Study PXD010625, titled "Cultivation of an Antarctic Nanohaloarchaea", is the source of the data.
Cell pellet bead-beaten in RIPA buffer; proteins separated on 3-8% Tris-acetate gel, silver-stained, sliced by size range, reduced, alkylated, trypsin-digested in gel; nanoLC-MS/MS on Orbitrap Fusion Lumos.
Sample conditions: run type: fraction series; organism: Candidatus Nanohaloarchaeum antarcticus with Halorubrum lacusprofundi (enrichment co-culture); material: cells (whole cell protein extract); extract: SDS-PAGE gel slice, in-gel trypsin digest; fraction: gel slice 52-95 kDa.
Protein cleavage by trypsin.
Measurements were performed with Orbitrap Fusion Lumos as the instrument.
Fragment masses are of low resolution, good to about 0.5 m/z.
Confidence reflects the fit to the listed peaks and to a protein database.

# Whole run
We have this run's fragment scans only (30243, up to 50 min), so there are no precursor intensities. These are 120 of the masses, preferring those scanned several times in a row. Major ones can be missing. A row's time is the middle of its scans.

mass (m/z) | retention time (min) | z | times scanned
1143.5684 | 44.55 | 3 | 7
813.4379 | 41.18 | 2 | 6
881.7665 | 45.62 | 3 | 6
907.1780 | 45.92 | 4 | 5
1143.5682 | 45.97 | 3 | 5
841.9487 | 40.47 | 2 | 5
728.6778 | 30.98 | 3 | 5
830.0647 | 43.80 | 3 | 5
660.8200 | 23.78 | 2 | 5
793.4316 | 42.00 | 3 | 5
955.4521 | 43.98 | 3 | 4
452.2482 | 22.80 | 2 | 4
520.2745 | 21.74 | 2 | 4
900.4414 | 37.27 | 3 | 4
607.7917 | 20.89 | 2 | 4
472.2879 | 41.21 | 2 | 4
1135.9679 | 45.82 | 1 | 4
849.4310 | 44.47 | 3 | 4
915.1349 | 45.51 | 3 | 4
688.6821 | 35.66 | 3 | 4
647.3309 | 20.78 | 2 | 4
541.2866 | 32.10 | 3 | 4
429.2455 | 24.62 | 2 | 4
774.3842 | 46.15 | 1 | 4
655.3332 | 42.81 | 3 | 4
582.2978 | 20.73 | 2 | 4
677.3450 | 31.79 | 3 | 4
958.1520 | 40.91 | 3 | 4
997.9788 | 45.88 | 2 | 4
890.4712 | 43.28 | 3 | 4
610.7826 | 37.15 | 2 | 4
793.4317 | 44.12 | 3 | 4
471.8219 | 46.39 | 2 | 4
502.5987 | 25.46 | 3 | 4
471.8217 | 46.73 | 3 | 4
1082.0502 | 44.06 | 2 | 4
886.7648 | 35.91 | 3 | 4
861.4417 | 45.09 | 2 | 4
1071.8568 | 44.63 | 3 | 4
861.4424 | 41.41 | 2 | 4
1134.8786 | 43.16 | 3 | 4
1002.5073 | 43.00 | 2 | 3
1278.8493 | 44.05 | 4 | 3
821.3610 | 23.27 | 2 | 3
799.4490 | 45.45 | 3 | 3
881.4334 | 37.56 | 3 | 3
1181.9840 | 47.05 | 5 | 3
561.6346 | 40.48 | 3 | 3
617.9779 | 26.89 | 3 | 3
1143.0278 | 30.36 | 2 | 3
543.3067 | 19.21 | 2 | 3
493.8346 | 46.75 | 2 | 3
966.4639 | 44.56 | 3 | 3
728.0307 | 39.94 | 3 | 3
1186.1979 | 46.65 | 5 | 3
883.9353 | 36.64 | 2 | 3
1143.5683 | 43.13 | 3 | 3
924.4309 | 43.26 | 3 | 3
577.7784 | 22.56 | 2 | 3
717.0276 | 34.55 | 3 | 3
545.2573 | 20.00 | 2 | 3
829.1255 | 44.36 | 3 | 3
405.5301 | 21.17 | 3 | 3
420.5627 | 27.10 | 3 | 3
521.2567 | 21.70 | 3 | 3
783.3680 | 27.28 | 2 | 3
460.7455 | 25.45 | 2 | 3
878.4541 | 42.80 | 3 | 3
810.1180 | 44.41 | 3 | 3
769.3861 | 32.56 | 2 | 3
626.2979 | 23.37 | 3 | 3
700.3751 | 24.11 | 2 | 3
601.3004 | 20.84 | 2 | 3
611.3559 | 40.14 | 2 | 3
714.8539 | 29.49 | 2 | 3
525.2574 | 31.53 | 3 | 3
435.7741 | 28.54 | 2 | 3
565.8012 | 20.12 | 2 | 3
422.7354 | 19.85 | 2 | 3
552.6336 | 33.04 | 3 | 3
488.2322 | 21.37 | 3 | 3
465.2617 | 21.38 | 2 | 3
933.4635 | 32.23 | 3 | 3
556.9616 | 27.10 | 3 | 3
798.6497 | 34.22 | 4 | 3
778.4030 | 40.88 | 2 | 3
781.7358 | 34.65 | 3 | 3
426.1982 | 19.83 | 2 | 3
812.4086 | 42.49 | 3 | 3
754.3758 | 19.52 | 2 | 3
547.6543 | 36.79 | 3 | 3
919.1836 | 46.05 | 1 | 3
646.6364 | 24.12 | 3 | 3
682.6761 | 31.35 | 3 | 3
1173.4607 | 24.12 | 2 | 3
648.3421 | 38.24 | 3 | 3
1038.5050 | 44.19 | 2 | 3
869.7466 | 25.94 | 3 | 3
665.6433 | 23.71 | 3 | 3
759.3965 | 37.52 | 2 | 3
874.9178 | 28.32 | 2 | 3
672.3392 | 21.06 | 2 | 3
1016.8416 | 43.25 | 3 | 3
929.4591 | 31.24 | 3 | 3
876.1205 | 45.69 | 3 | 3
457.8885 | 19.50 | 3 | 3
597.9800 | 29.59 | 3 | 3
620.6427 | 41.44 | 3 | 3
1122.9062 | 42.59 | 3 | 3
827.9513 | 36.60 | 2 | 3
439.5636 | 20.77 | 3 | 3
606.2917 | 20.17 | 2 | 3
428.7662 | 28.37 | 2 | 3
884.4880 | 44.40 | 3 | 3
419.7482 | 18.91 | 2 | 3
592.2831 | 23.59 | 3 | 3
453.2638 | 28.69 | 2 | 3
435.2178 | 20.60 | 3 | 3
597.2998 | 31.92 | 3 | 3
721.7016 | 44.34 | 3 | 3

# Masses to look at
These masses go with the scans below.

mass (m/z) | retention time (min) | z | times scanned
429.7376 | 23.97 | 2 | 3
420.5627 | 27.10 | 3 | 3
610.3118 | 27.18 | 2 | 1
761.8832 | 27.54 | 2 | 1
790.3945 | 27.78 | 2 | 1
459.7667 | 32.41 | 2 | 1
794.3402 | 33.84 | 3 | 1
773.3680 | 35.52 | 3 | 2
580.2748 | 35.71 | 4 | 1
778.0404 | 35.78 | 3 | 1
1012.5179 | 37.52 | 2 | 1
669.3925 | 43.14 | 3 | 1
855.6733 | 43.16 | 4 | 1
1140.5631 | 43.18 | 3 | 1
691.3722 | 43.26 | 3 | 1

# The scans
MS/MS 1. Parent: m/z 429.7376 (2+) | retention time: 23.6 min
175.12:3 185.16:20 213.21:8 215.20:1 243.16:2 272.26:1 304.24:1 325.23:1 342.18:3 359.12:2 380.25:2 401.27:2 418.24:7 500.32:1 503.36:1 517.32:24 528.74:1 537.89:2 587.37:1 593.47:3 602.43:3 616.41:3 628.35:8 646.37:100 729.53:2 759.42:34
Fragment assignments:
| m/z | ion |
|---|---|
| 175.12 | y1 |
| 185.16 | a2 |
| 213.21 | b2 |
| 304.24 | y2 |
| 342.18 | b3 |
| 401.27 | y3-NH3 |
| 418.24 | y3 |
| 517.32 | y4 |
| 628.35 | y5-H2O |
| 646.37 | y5 |
| 759.42 | y6 |
Candidate: VLEVNER, 90%

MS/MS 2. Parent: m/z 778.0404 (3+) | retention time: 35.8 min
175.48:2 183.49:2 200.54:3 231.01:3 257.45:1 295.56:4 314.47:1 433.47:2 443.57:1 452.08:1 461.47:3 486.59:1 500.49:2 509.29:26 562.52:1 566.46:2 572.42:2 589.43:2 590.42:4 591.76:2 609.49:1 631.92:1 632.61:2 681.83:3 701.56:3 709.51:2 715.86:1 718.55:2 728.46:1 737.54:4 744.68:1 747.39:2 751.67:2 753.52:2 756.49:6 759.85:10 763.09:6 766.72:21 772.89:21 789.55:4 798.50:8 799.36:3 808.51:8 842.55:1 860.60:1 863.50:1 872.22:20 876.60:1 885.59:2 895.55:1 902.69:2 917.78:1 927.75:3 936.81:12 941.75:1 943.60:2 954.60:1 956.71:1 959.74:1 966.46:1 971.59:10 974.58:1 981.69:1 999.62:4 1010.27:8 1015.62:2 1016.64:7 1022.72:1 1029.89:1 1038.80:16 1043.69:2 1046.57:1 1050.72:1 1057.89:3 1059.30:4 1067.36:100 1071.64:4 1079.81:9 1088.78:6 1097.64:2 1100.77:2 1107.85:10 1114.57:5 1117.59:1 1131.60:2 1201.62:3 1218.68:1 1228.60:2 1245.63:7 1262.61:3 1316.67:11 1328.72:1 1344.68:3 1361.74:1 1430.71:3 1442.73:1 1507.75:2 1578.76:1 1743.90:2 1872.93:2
Fragment assignments:
| m/z | ion |
|---|---|
| 461.47 | b5 |
| 590.42 | b6 |
| 737.54 | b7 |
| 763.09 | y12++ |
| 798.50 | y13++ |
| 808.51 | b8 |
| 872.22 | y14++ |
| 885.59 | y7-NH3 |
| 936.81 | y15++ |
| 971.59 | b9 |
| 999.62 | y8-NH3 |
| 1010.27 | y16++ |
| 1016.64 | y8 |
| 1038.80 | y17++ |
| 1067.36 | y18++ |
| 1079.81 | b19++ |
| 1114.57 | y9-NH3 |
| 1131.60 | y9 |
| 1201.62 | b11 |
| 1245.63 | y10-NH3 |
| 1262.61 | y10 |
| 1316.67 | b12 |
| 1344.68 | y11-NH3 |
| 1361.74 | y11 |
| 1430.71 | b13 |
| 1743.90 | b16 |
| 1872.93 | b17 |
Candidate: GK[Methyl]GGFEFAYVMDNLAEERER, 90%

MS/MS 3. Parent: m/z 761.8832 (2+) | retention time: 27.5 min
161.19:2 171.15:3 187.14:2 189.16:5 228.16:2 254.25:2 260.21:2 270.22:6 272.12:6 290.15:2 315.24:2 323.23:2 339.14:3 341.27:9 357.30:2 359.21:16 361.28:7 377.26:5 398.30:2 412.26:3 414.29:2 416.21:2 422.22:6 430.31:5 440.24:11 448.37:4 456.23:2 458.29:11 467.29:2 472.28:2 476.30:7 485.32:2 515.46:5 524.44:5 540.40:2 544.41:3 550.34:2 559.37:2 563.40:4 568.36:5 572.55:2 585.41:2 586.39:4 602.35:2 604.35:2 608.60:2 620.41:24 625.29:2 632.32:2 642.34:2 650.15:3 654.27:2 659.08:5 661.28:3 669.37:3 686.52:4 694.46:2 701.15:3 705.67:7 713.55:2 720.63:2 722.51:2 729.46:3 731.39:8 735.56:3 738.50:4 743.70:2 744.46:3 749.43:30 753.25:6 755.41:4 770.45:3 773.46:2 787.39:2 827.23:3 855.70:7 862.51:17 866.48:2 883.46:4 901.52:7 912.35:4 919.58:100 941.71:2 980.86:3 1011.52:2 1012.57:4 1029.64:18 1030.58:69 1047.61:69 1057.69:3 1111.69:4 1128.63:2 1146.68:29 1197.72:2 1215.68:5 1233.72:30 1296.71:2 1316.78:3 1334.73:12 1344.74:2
Fragment assignments:
| m/z | ion |
|---|---|
| 161.19 | a2 |
| 171.15 | b2-H2O |
| 189.16 | b2 |
| 272.12 | b3-H2O |
| 359.21 | b4-H2O |
| 361.28 | y3 |
| 377.26 | b4 |
| 448.37 | a5 |
| 458.29 | b5-H2O or y4-H2O |
| 563.40 | y5 |
| 586.39 | b6-H2O |
| 602.35 | y6-H2O |
| 604.35 | b6 |
| 620.41 | y6 |
| 661.28 | b7 |
| 731.39 | y7-H2O |
| 749.43 | y7 |
| 862.51 | y8 |
| 901.52 | y9-H2O |
| 919.58 | y9 |
| 1029.64 | b11-H2O or y10-H2O |
| 1030.58 | b11-NH3 or y10-NH3 |
| 1047.61 | y10 |
| 1128.63 | y11-H2O |
| 1146.68 | y11 |
| 1215.68 | y12-H2O |
| 1233.72 | y12 |
| 1316.78 | y13-H2O |
| 1334.73 | y13 |
Candidate: TSTSVQGLEGSDTLK, 99%

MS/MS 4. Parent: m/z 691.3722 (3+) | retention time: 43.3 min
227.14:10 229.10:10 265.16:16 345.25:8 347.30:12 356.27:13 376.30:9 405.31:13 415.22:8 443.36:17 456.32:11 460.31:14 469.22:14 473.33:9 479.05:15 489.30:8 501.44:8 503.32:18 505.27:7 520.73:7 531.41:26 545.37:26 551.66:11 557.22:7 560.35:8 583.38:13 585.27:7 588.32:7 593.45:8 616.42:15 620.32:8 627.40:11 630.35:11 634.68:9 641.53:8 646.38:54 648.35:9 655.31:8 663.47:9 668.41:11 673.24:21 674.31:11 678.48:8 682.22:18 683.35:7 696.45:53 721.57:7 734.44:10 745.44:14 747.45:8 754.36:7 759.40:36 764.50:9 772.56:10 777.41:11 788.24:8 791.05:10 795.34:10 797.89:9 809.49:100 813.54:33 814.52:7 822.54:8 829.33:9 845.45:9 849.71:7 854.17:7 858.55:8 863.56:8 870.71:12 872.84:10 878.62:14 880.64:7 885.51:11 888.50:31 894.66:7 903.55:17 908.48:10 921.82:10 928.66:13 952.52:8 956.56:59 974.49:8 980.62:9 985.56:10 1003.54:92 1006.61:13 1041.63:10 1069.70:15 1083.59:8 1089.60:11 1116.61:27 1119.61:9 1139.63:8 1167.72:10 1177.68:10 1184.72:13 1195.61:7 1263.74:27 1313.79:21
Fragment assignments:
| m/z | ion |
|---|---|
| 347.30 | y3 |
| 405.31 | b7++ |
| 415.22 | b3 |
| 460.31 | y4 |
| 479.05 | b8++ |
| 531.41 | y5 |
| 583.38 | b5 |
| 646.38 | y6 |
| 648.35 | b11-H2O++ or y17+++ |
| 668.41 | a6 |
| 696.45 | b6 |
| 745.44 | y13++ |
| 759.40 | y7 |
| 809.49 | b7 |
| 863.56 | b15++ |
| 888.50 | y8 |
| 956.56 | b8 |
| 1003.54 | y9 |
| 1069.70 | b9 |
| 1116.61 | y10 |
| 1184.72 | b10 |
| 1263.74 | y11 |
| 1313.79 | b11 |
Candidate: ERQ[Deamidated]PAIIFIDEIDAIATR, 65%; or ER[Deamidated]QPAIIFIDEIDAIATR, 30%
Localization is not certain.

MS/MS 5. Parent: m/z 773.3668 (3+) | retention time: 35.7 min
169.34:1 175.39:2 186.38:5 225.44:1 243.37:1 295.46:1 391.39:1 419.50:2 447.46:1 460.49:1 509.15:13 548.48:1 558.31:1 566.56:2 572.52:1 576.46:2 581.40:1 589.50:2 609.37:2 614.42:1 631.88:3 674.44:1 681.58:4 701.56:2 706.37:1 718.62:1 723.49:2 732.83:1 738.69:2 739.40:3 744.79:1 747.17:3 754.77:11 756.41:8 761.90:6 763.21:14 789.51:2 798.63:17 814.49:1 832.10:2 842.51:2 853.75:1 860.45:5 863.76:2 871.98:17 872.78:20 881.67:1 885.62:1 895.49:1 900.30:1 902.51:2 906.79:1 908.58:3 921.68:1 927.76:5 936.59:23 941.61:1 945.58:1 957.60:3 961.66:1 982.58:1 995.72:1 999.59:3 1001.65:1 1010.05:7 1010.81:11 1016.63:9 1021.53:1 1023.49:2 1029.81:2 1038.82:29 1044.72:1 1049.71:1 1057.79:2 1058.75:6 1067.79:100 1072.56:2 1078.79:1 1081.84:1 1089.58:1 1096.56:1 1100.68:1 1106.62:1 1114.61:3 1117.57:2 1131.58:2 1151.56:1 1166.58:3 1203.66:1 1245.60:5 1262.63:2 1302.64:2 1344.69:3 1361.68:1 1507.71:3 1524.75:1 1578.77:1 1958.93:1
Compared with scan 2, the neutral mass is about 14.02 Da lighter. Recurring here: that scan's y8, y10, y12++, y13++, y14++, y15++, y16++ and y17++. Moved by the same mass, divided by the ion's charge: scan 2's b6 to 576.46, b7 to 723.49, b9 to 957.60, b12 to 1302.64, b19++ to 1072.56.
Fragment assignments:
| m/z | ion |
|---|---|
| 509.15 | y12+++ or y8++ |
| 576.46 | b6 |
| 589.50 | y4 |
| 631.88 | y10++ |
| 681.58 | y11++ |
| 723.49 | b7 |
| 754.77 | y19+++ or y12-NH3++ |
| 756.41 | b14-H2O++ |
| 763.21 | y12++ |
| 798.63 | y13++ |
| 871.98 | y14++ |
| 936.59 | y15++ |
| 957.60 | b9 |
| 1010.05 | y16++ |
| 1016.63 | y8 |
| 1038.82 | y17++ |
| 1072.56 | b19++ |
| 1114.61 | y9-NH3 |
| 1245.60 | y10-NH3 |
| 1262.63 | y10 |
| 1302.64 | b12 |
| 1344.69 | y11-NH3 |
| 1507.71 | y12-NH3 |
Candidate: GKGGFEFAYVMDNLAEERER, 99%

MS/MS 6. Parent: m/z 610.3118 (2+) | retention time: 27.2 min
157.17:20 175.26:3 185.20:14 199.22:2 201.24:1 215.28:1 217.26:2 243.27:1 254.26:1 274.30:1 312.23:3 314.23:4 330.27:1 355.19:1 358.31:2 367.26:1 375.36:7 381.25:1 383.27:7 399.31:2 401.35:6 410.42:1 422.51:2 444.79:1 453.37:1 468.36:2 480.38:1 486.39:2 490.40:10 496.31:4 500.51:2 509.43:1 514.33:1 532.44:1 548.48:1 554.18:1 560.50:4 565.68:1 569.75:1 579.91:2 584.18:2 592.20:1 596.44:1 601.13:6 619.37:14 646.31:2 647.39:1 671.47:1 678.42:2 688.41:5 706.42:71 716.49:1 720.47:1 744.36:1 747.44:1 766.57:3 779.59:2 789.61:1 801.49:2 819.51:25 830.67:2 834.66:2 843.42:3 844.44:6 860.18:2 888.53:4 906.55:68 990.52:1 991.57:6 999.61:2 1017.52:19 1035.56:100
Fragment assignments:
| m/z | ion |
|---|---|
| 157.17 | a2 or y1-H2O |
| 175.26 | y1 |
| 185.20 | b2 |
| 314.23 | b3 |
| 375.36 | y3 |
| 383.27 | b4-H2O |
| 401.35 | b4 |
| 486.39 | a5 |
| 490.40 | y4 |
| 496.31 | b5-H2O |
| 619.37 | y5 |
| 688.41 | y6-H2O |
| 706.42 | y6 |
| 801.49 | y7-H2O |
| 819.51 | y7 |
| 888.53 | y8-H2O |
| 906.55 | y8 |
| 1017.52 | y9-H2O |
| 1035.56 | y9 |
Candidate: AIESLSEDTVR, 99%

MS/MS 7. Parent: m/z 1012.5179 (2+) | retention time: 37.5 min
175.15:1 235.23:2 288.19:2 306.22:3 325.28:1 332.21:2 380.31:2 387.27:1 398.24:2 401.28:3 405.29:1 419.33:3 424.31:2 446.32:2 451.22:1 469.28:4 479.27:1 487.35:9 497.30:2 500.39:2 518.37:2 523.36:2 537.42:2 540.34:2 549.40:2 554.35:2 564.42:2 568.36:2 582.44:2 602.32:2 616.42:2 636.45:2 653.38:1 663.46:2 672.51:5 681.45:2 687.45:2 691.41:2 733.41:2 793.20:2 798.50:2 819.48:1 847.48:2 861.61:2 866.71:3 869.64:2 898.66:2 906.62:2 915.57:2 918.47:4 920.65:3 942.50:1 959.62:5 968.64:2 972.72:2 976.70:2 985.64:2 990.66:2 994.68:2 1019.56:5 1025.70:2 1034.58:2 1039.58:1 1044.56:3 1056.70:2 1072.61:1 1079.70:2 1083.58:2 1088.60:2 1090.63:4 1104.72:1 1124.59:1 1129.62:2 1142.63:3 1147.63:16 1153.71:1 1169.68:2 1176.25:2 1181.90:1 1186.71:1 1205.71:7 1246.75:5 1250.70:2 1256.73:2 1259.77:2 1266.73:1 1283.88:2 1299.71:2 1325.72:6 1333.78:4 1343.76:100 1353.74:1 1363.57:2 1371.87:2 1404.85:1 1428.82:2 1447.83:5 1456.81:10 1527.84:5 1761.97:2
Fragment assignments:
| m/z | ion |
|---|---|
| 332.21 | b3-H2O |
| 487.35 | y5 |
| 568.36 | b5 |
| 663.46 | b6-H2O |
| 672.51 | y14++ |
| 847.48 | y8 |
| 918.47 | y9 |
| 1019.56 | y10 |
| 1090.63 | y11 |
| 1147.63 | y12 |
| 1246.75 | y13 |
| 1325.72 | y14-H2O |
| 1343.76 | y14 |
| 1456.81 | y15 |
| 1527.84 | y16 |
Candidate: VYSFALPVGATANMDGAAIR, 99%

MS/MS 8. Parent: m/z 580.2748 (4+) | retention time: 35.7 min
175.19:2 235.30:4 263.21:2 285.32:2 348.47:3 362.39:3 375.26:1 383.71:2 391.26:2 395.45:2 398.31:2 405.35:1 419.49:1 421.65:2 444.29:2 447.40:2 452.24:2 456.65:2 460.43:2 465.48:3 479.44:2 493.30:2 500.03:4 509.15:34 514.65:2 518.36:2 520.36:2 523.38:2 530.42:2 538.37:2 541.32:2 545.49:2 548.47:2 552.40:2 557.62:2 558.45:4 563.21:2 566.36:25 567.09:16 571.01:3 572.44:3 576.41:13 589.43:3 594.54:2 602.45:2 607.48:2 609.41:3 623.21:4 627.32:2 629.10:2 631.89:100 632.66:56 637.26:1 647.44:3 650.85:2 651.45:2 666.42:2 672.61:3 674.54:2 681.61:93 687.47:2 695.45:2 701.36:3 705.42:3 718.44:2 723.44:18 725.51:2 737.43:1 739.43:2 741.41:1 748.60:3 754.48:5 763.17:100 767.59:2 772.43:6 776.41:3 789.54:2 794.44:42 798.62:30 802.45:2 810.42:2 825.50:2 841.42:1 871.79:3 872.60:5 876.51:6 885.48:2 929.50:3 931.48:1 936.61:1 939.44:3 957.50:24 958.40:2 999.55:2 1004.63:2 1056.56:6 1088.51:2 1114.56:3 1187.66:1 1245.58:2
The same neutral mass as scan 5, in a different charge state and at about the same time. Shared peaks include scan 5's b6, b7, b9, y4, y10++, y11++, y12++ and y13++.
Fragment assignments:
| m/z | ion |
|---|---|
| 447.40 | b5 |
| 460.43 | y3 |
| 509.15 | y12+++ or y8++ |
| 566.36 | y9++ |
| 576.41 | b6 |
| 589.43 | y4 |
| 594.54 | b11++ |
| 631.89 | y10++ |
| 681.61 | y11++ |
| 695.45 | a7 |
| 701.36 | y5-NH3 |
| 705.42 | b7-H2O |
| 723.44 | b7 |
| 763.17 | y12++ |
| 772.43 | y6-NH3 |
| 776.41 | b8-H2O |
| 794.44 | b8 |
| 798.62 | y13++ |
| 957.50 | b9 |
| 958.40 | b9 M+1 |
| 1056.56 | b10 |
| 1114.56 | y9-NH3 |
| 1187.66 | b11 |
| 1245.58 | y10-NH3 |
Candidate: GKGGFEFAYVMDNLAEERER, 99%

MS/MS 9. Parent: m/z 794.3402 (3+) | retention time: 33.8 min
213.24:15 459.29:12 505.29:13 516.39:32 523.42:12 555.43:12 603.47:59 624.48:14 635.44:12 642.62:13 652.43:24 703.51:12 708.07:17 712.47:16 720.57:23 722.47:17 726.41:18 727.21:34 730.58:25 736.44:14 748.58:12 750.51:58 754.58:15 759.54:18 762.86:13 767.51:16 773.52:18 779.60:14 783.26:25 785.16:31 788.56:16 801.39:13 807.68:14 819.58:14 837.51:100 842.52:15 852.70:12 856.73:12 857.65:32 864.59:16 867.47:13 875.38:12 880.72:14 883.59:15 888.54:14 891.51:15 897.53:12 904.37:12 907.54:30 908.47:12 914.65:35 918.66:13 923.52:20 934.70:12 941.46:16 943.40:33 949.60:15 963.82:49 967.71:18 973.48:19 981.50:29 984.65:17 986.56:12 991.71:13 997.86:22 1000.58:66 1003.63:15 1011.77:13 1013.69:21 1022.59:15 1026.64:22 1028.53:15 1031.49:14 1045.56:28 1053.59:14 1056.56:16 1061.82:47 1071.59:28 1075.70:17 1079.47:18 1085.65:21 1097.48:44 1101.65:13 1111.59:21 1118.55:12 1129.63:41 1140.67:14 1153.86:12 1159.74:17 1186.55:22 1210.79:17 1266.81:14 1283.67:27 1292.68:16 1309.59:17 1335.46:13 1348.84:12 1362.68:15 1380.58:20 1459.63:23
Fragment assignments:
| m/z | ion |
|---|---|
| 459.29 | y4 |
| 516.39 | y5 |
| 603.47 | y6 |
| 642.62 | y12++ |
| 652.43 | b5 |
| 750.51 | y7 |
| 837.51 | y8 |
| 867.47 | b7 |
| 1000.58 | y9 |
| 1071.59 | y10 |
| 1079.47 | b9-H2O |
| 1097.48 | b9 |
| 1186.55 | y11 |
| 1283.67 | y12 |
| 1309.59 | b11 |
| 1380.58 | b12 |
Candidate: MLEDYSQDDPDAYSFSGGLNR at M+1, 99%

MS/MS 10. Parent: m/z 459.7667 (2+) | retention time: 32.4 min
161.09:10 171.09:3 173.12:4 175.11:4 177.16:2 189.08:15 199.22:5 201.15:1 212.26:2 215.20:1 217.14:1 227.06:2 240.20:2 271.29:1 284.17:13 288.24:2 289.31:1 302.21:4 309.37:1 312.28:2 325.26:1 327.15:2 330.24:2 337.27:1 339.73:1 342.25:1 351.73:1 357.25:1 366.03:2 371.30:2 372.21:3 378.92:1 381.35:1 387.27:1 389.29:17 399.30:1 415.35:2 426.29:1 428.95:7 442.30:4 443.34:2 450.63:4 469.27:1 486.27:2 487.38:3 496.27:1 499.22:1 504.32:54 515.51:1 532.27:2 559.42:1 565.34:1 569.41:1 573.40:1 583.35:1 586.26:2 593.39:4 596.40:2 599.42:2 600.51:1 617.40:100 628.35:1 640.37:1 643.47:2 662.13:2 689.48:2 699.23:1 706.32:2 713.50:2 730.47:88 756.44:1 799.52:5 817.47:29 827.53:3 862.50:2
Fragment assignments:
| m/z | ion |
|---|---|
| 161.09 | a2 |
| 171.09 | b2-H2O |
| 175.11 | y1 |
| 189.08 | b2 |
| 284.17 | b3-H2O |
| 302.21 | b3 |
| 372.21 | y3-NH3 |
| 389.29 | y3 |
| 487.38 | y4-NH3 |
| 504.32 | y4 |
| 599.42 | y5-H2O |
| 600.51 | y5-H2O M+1 |
| 617.40 | y5 |
| 730.47 | y6 |
| 799.52 | y7-H2O |
| 817.47 | y7 |
Candidate: TSLLDTIR, 99%

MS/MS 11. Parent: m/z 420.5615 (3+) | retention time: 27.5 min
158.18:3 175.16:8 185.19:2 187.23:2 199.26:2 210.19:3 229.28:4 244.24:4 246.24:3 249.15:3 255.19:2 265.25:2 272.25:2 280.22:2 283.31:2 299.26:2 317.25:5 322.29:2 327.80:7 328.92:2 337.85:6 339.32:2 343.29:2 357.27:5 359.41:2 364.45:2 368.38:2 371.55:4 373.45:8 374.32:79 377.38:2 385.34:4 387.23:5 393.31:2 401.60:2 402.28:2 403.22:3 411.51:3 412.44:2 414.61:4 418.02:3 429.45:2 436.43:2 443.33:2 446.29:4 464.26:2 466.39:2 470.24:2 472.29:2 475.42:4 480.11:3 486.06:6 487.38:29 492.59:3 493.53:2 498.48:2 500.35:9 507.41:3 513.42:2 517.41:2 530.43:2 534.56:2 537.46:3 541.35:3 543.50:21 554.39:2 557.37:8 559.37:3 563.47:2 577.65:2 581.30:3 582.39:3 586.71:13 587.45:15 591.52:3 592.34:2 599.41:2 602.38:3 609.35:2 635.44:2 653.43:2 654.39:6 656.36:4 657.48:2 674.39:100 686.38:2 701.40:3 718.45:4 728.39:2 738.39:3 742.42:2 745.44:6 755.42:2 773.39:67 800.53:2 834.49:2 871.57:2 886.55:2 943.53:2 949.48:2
Fragment assignments:
| m/z | ion |
|---|---|
| 175.16 | y1 or b2 |
| 246.24 | y2 |
| 299.26 | y3-H2O |
| 317.25 | y3 |
| 374.32 | y4 |
| 387.23 | b7++ |
| 446.29 | b4 |
| 487.38 | y5 |
| 541.35 | b5-H2O |
| 543.50 | y10++ or b11++ |
| 559.37 | b5 |
| 586.71 | y11++ |
| 674.39 | b6 |
| 701.40 | y7 |
| 773.39 | b7 |
| 886.55 | b8 |
| 943.53 | b9 |
Candidate: SSDRIDVLGAAR, 99%

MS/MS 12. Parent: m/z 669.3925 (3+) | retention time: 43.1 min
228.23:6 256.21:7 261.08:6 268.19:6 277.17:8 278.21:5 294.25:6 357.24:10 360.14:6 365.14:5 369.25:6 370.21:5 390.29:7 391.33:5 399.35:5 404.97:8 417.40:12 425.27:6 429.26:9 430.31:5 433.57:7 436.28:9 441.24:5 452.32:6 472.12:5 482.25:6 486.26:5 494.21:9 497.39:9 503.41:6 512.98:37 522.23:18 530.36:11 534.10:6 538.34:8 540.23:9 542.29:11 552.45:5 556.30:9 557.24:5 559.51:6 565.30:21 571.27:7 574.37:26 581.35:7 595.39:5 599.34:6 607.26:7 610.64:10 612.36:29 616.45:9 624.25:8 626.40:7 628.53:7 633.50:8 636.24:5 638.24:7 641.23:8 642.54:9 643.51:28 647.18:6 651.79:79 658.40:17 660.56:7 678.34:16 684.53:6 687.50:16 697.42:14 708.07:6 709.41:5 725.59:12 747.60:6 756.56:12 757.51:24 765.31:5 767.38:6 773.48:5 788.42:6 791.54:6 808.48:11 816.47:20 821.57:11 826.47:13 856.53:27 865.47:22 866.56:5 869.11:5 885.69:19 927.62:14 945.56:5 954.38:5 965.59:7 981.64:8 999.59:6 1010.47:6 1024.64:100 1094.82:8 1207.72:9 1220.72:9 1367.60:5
Fragment assignments:
| m/z | ion |
|---|---|
| 228.23 | a2 |
| 256.21 | b2 |
| 369.25 | b3 |
| 497.39 | b4 |
| 512.98 | y10++ |
| 540.23 | b10++ |
| 612.36 | b5 |
| 616.45 | b12-H2O++ |
| 658.40 | y6 |
| 697.42 | a6 |
| 757.51 | y7 |
| 808.48 | b7-H2O |
| 826.47 | b7 |
| 856.53 | y8 |
| 865.47 | b8-H2O |
| 927.62 | y9 |
| 965.59 | b9-NH3 |
| 1024.64 | y10 |
Candidate: [Carbamidomethyl]-VVLQDLTGVPAVVDLAALR, 70%

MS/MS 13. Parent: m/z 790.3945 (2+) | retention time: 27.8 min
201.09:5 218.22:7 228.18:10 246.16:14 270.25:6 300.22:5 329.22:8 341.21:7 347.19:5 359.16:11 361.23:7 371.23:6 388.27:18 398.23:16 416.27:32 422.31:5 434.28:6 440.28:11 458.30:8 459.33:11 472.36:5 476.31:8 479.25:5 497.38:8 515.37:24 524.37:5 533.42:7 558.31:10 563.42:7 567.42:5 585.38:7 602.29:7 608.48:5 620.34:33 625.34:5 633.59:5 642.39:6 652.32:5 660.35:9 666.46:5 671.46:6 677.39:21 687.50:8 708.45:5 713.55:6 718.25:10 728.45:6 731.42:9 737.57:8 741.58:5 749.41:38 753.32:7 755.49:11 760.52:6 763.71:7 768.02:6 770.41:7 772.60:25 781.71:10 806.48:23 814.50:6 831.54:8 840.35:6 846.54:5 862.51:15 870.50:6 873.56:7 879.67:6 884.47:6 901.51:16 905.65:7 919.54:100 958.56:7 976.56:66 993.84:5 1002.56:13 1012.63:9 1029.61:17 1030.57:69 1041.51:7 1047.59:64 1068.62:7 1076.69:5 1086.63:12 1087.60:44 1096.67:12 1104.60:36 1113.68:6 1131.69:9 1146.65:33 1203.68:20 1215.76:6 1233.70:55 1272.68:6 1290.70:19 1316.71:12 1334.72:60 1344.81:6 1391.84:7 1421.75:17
Against scan 3, this peptide measures about 57.02 Da heavier. Recurring here: that scan's y6, y7, y8, y9, y10, y11, y12 and y13. Shifted by that mass: that scan's b2 to 246.16, b4 to 434.28, b7 to 718.25.
Fragment assignments:
| m/z | ion |
|---|---|
| 218.22 | a2 |
| 228.18 | b2-H2O |
| 246.16 | b2 |
| 329.22 | b3-H2O |
| 347.19 | b3 |
| 361.23 | y3 |
| 416.27 | b4-H2O |
| 434.28 | b4 |
| 458.30 | y4-H2O |
| 459.33 | y4-NH3 |
| 476.31 | y4 |
| 515.37 | b5-H2O or y10-H2O++ |
| 524.37 | y10++ |
| 533.42 | b5 |
| 563.42 | y5 |
| 602.29 | y6-H2O |
| 620.34 | y6 |
| 718.25 | b7 |
| 731.42 | y7-H2O |
| 749.41 | y7 |
| 781.71 | p-H2O++ |
| 814.50 | b8-NH3 |
| 831.54 | b8 |
| 862.51 | y8 |
| 901.51 | y9-H2O |
| 919.54 | y9 |
| 1029.61 | y10-H2O |
| 1030.57 | y10-NH3 |
| 1047.59 | y10 |
| 1086.63 | b11-H2O |
| 1104.60 | b11 |
| 1146.65 | y11 |
| 1215.76 | y12-H2O |
| 1233.70 | y12 |
| 1316.71 | y13-H2O |
| 1334.72 | y13 |
| 1421.75 | y14 |
Candidate: [Carbamidomethyl]-TSTSVQGLEGSDTLK, 70%

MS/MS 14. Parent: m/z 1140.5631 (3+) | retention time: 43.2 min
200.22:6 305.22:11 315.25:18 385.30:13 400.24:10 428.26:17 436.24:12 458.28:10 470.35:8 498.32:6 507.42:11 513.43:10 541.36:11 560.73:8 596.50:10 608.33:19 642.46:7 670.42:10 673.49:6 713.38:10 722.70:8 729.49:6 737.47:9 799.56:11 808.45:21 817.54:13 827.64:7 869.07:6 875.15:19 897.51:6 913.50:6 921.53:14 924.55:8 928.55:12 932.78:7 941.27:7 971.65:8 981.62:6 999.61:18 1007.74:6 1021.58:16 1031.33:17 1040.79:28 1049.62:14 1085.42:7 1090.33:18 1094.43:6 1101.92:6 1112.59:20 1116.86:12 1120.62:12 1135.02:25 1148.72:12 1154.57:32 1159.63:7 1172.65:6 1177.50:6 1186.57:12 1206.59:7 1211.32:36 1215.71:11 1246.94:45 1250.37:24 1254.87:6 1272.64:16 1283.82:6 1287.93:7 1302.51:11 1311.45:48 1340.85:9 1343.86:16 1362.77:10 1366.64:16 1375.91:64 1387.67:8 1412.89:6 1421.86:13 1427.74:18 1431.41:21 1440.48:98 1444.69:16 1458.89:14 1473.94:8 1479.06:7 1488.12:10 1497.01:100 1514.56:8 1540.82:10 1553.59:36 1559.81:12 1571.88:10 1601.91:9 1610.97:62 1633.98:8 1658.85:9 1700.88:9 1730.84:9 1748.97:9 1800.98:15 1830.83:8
Fragment assignments:
| m/z | ion |
|---|---|
| 200.22 | b2 |
| 305.22 | y3 |
| 315.25 | b3 |
| 400.24 | b7++ or a4 |
| 428.26 | b4 |
| 436.24 | y4 |
| 507.42 | y5 |
| 541.36 | b5 |
| 608.33 | y6 |
| 670.42 | b6 |
| 737.47 | y7 |
| 799.56 | b7 |
| 808.45 | y8 |
| 817.54 | y15++ |
| 875.15 | y16++ |
| 921.53 | y9 |
| 928.55 | b8 |
| 981.62 | b9-H2O |
| 999.61 | b9 |
| 1040.79 | y19++ |
| 1049.62 | y10 |
| 1090.33 | y20++ |
| 1112.59 | b10 |
| 1148.72 | y11 |
| 1154.57 | y21++ |
| 1186.57 | b21++ |
| 1211.32 | y22++ |
| 1246.94 | y23++ |
| 1250.37 | b22++ |
| 1311.45 | y24++ |
| 1340.85 | b12 |
| 1362.77 | y13 |
| 1366.64 | y25-H2O++ |
| 1375.91 | y25++ |
| 1427.74 | b13 |
| 1431.41 | y26-H2O++ |
| 1440.48 | y26++ |
| 1497.01 | y27++ |
| 1553.59 | y28++ |
| 1601.91 | y29-H2O++ |
| 1610.97 | y29++ |
| 1633.98 | y15 |
| 1748.97 | y16 |
Candidate: AKDILEEEAIEVSEDDRDTLVQIAETAMTGK, 99%

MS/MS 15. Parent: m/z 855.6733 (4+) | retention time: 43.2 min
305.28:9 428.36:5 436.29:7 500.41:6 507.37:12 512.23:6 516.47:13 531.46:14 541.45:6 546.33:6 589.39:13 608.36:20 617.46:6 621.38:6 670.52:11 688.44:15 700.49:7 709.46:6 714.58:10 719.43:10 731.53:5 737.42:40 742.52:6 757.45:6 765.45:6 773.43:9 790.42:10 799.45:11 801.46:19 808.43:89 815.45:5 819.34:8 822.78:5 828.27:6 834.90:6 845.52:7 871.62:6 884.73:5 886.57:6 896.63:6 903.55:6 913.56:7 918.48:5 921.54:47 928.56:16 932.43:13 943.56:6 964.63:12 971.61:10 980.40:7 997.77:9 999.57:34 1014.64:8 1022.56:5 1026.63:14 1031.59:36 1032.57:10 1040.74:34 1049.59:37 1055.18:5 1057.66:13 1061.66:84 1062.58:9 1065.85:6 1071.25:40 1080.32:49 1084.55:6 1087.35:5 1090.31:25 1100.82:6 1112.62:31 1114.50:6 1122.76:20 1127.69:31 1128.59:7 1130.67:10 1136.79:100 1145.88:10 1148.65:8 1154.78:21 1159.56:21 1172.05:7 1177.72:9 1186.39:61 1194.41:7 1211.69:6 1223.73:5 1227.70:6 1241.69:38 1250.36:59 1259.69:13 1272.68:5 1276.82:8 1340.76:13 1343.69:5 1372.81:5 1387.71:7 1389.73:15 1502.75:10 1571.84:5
The same neutral mass as scan 14, at another charge and at about the same time. Recurring here: scan 14's y7, y8, y9, y10, y11, y19++, y20++ and y21++.
Fragment assignments:
| m/z | ion |
|---|---|
| 305.28 | y3 |
| 428.36 | b4 |
| 436.29 | y4 |
| 500.41 | b9++ |
| 507.37 | y5 |
| 541.45 | b5 |
| 608.36 | y6 |
| 621.38 | b11++ |
| 670.52 | b6 |
| 714.58 | b13++ |
| 719.43 | y7-H2O |
| 737.42 | y7 |
| 790.42 | y8-H2O |
| 799.45 | b7 |
| 808.43 | y8 |
| 903.55 | y9-H2O |
| 921.54 | y9 |
| 928.56 | b8 |
| 971.61 | a9 |
| 999.57 | b9 |
| 1031.59 | y10-H2O or y19-H2O++ |
| 1040.74 | y19++ |
| 1049.59 | y10 |
| 1071.25 | b19-H2O++ |
| 1080.32 | b19++ |
| 1090.31 | y20++ |
| 1112.62 | b10 |
| 1127.69 | b20-H2O++ |
| 1130.67 | y11-H2O |
| 1136.79 | b20++ |
| 1148.65 | y11 |
| 1154.78 | y21++ |
| 1186.39 | b21++ |
| 1223.73 | b11-H2O |
| 1241.69 | b11 |
| 1250.36 | b22++ |
| 1340.76 | b12 |
Candidate: AKDILEEEAIEVSEDDRDTLVQIAETAMTGK, 99%

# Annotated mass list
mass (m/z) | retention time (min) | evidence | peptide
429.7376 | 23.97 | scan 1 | VLEVNER
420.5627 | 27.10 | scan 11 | SSDRIDVLGAAR
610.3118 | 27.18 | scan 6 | AIESLSEDTVR
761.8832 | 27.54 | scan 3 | TSTSVQGLEGSDTLK
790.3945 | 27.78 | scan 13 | [Carbamidomethyl]-TSTSVQGLEGSDTLK (uncertain)
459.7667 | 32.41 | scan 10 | TSLLDTIR
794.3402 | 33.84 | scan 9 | MLEDYSQDDPDAYSFSGGLNR at M+1
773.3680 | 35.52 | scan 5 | GKGGFEFAYVMDNLAEERER
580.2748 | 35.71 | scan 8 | GKGGFEFAYVMDNLAEERER
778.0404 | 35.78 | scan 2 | GK[Methyl]GGFEFAYVMDNLAEERER
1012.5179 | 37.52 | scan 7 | VYSFALPVGATANMDGAAIR
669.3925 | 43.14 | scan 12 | [Carbamidomethyl]-VVLQDLTGVPAVVDLAALR (uncertain)
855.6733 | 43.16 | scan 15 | AKDILEEEAIEVSEDDRDTLVQIAETAMTGK
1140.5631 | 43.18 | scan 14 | AKDILEEEAIEVSEDDRDTLVQIAETAMTGK
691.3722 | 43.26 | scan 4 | ERQ[Deamidated]PAIIFIDEIDAIATR (site uncertain)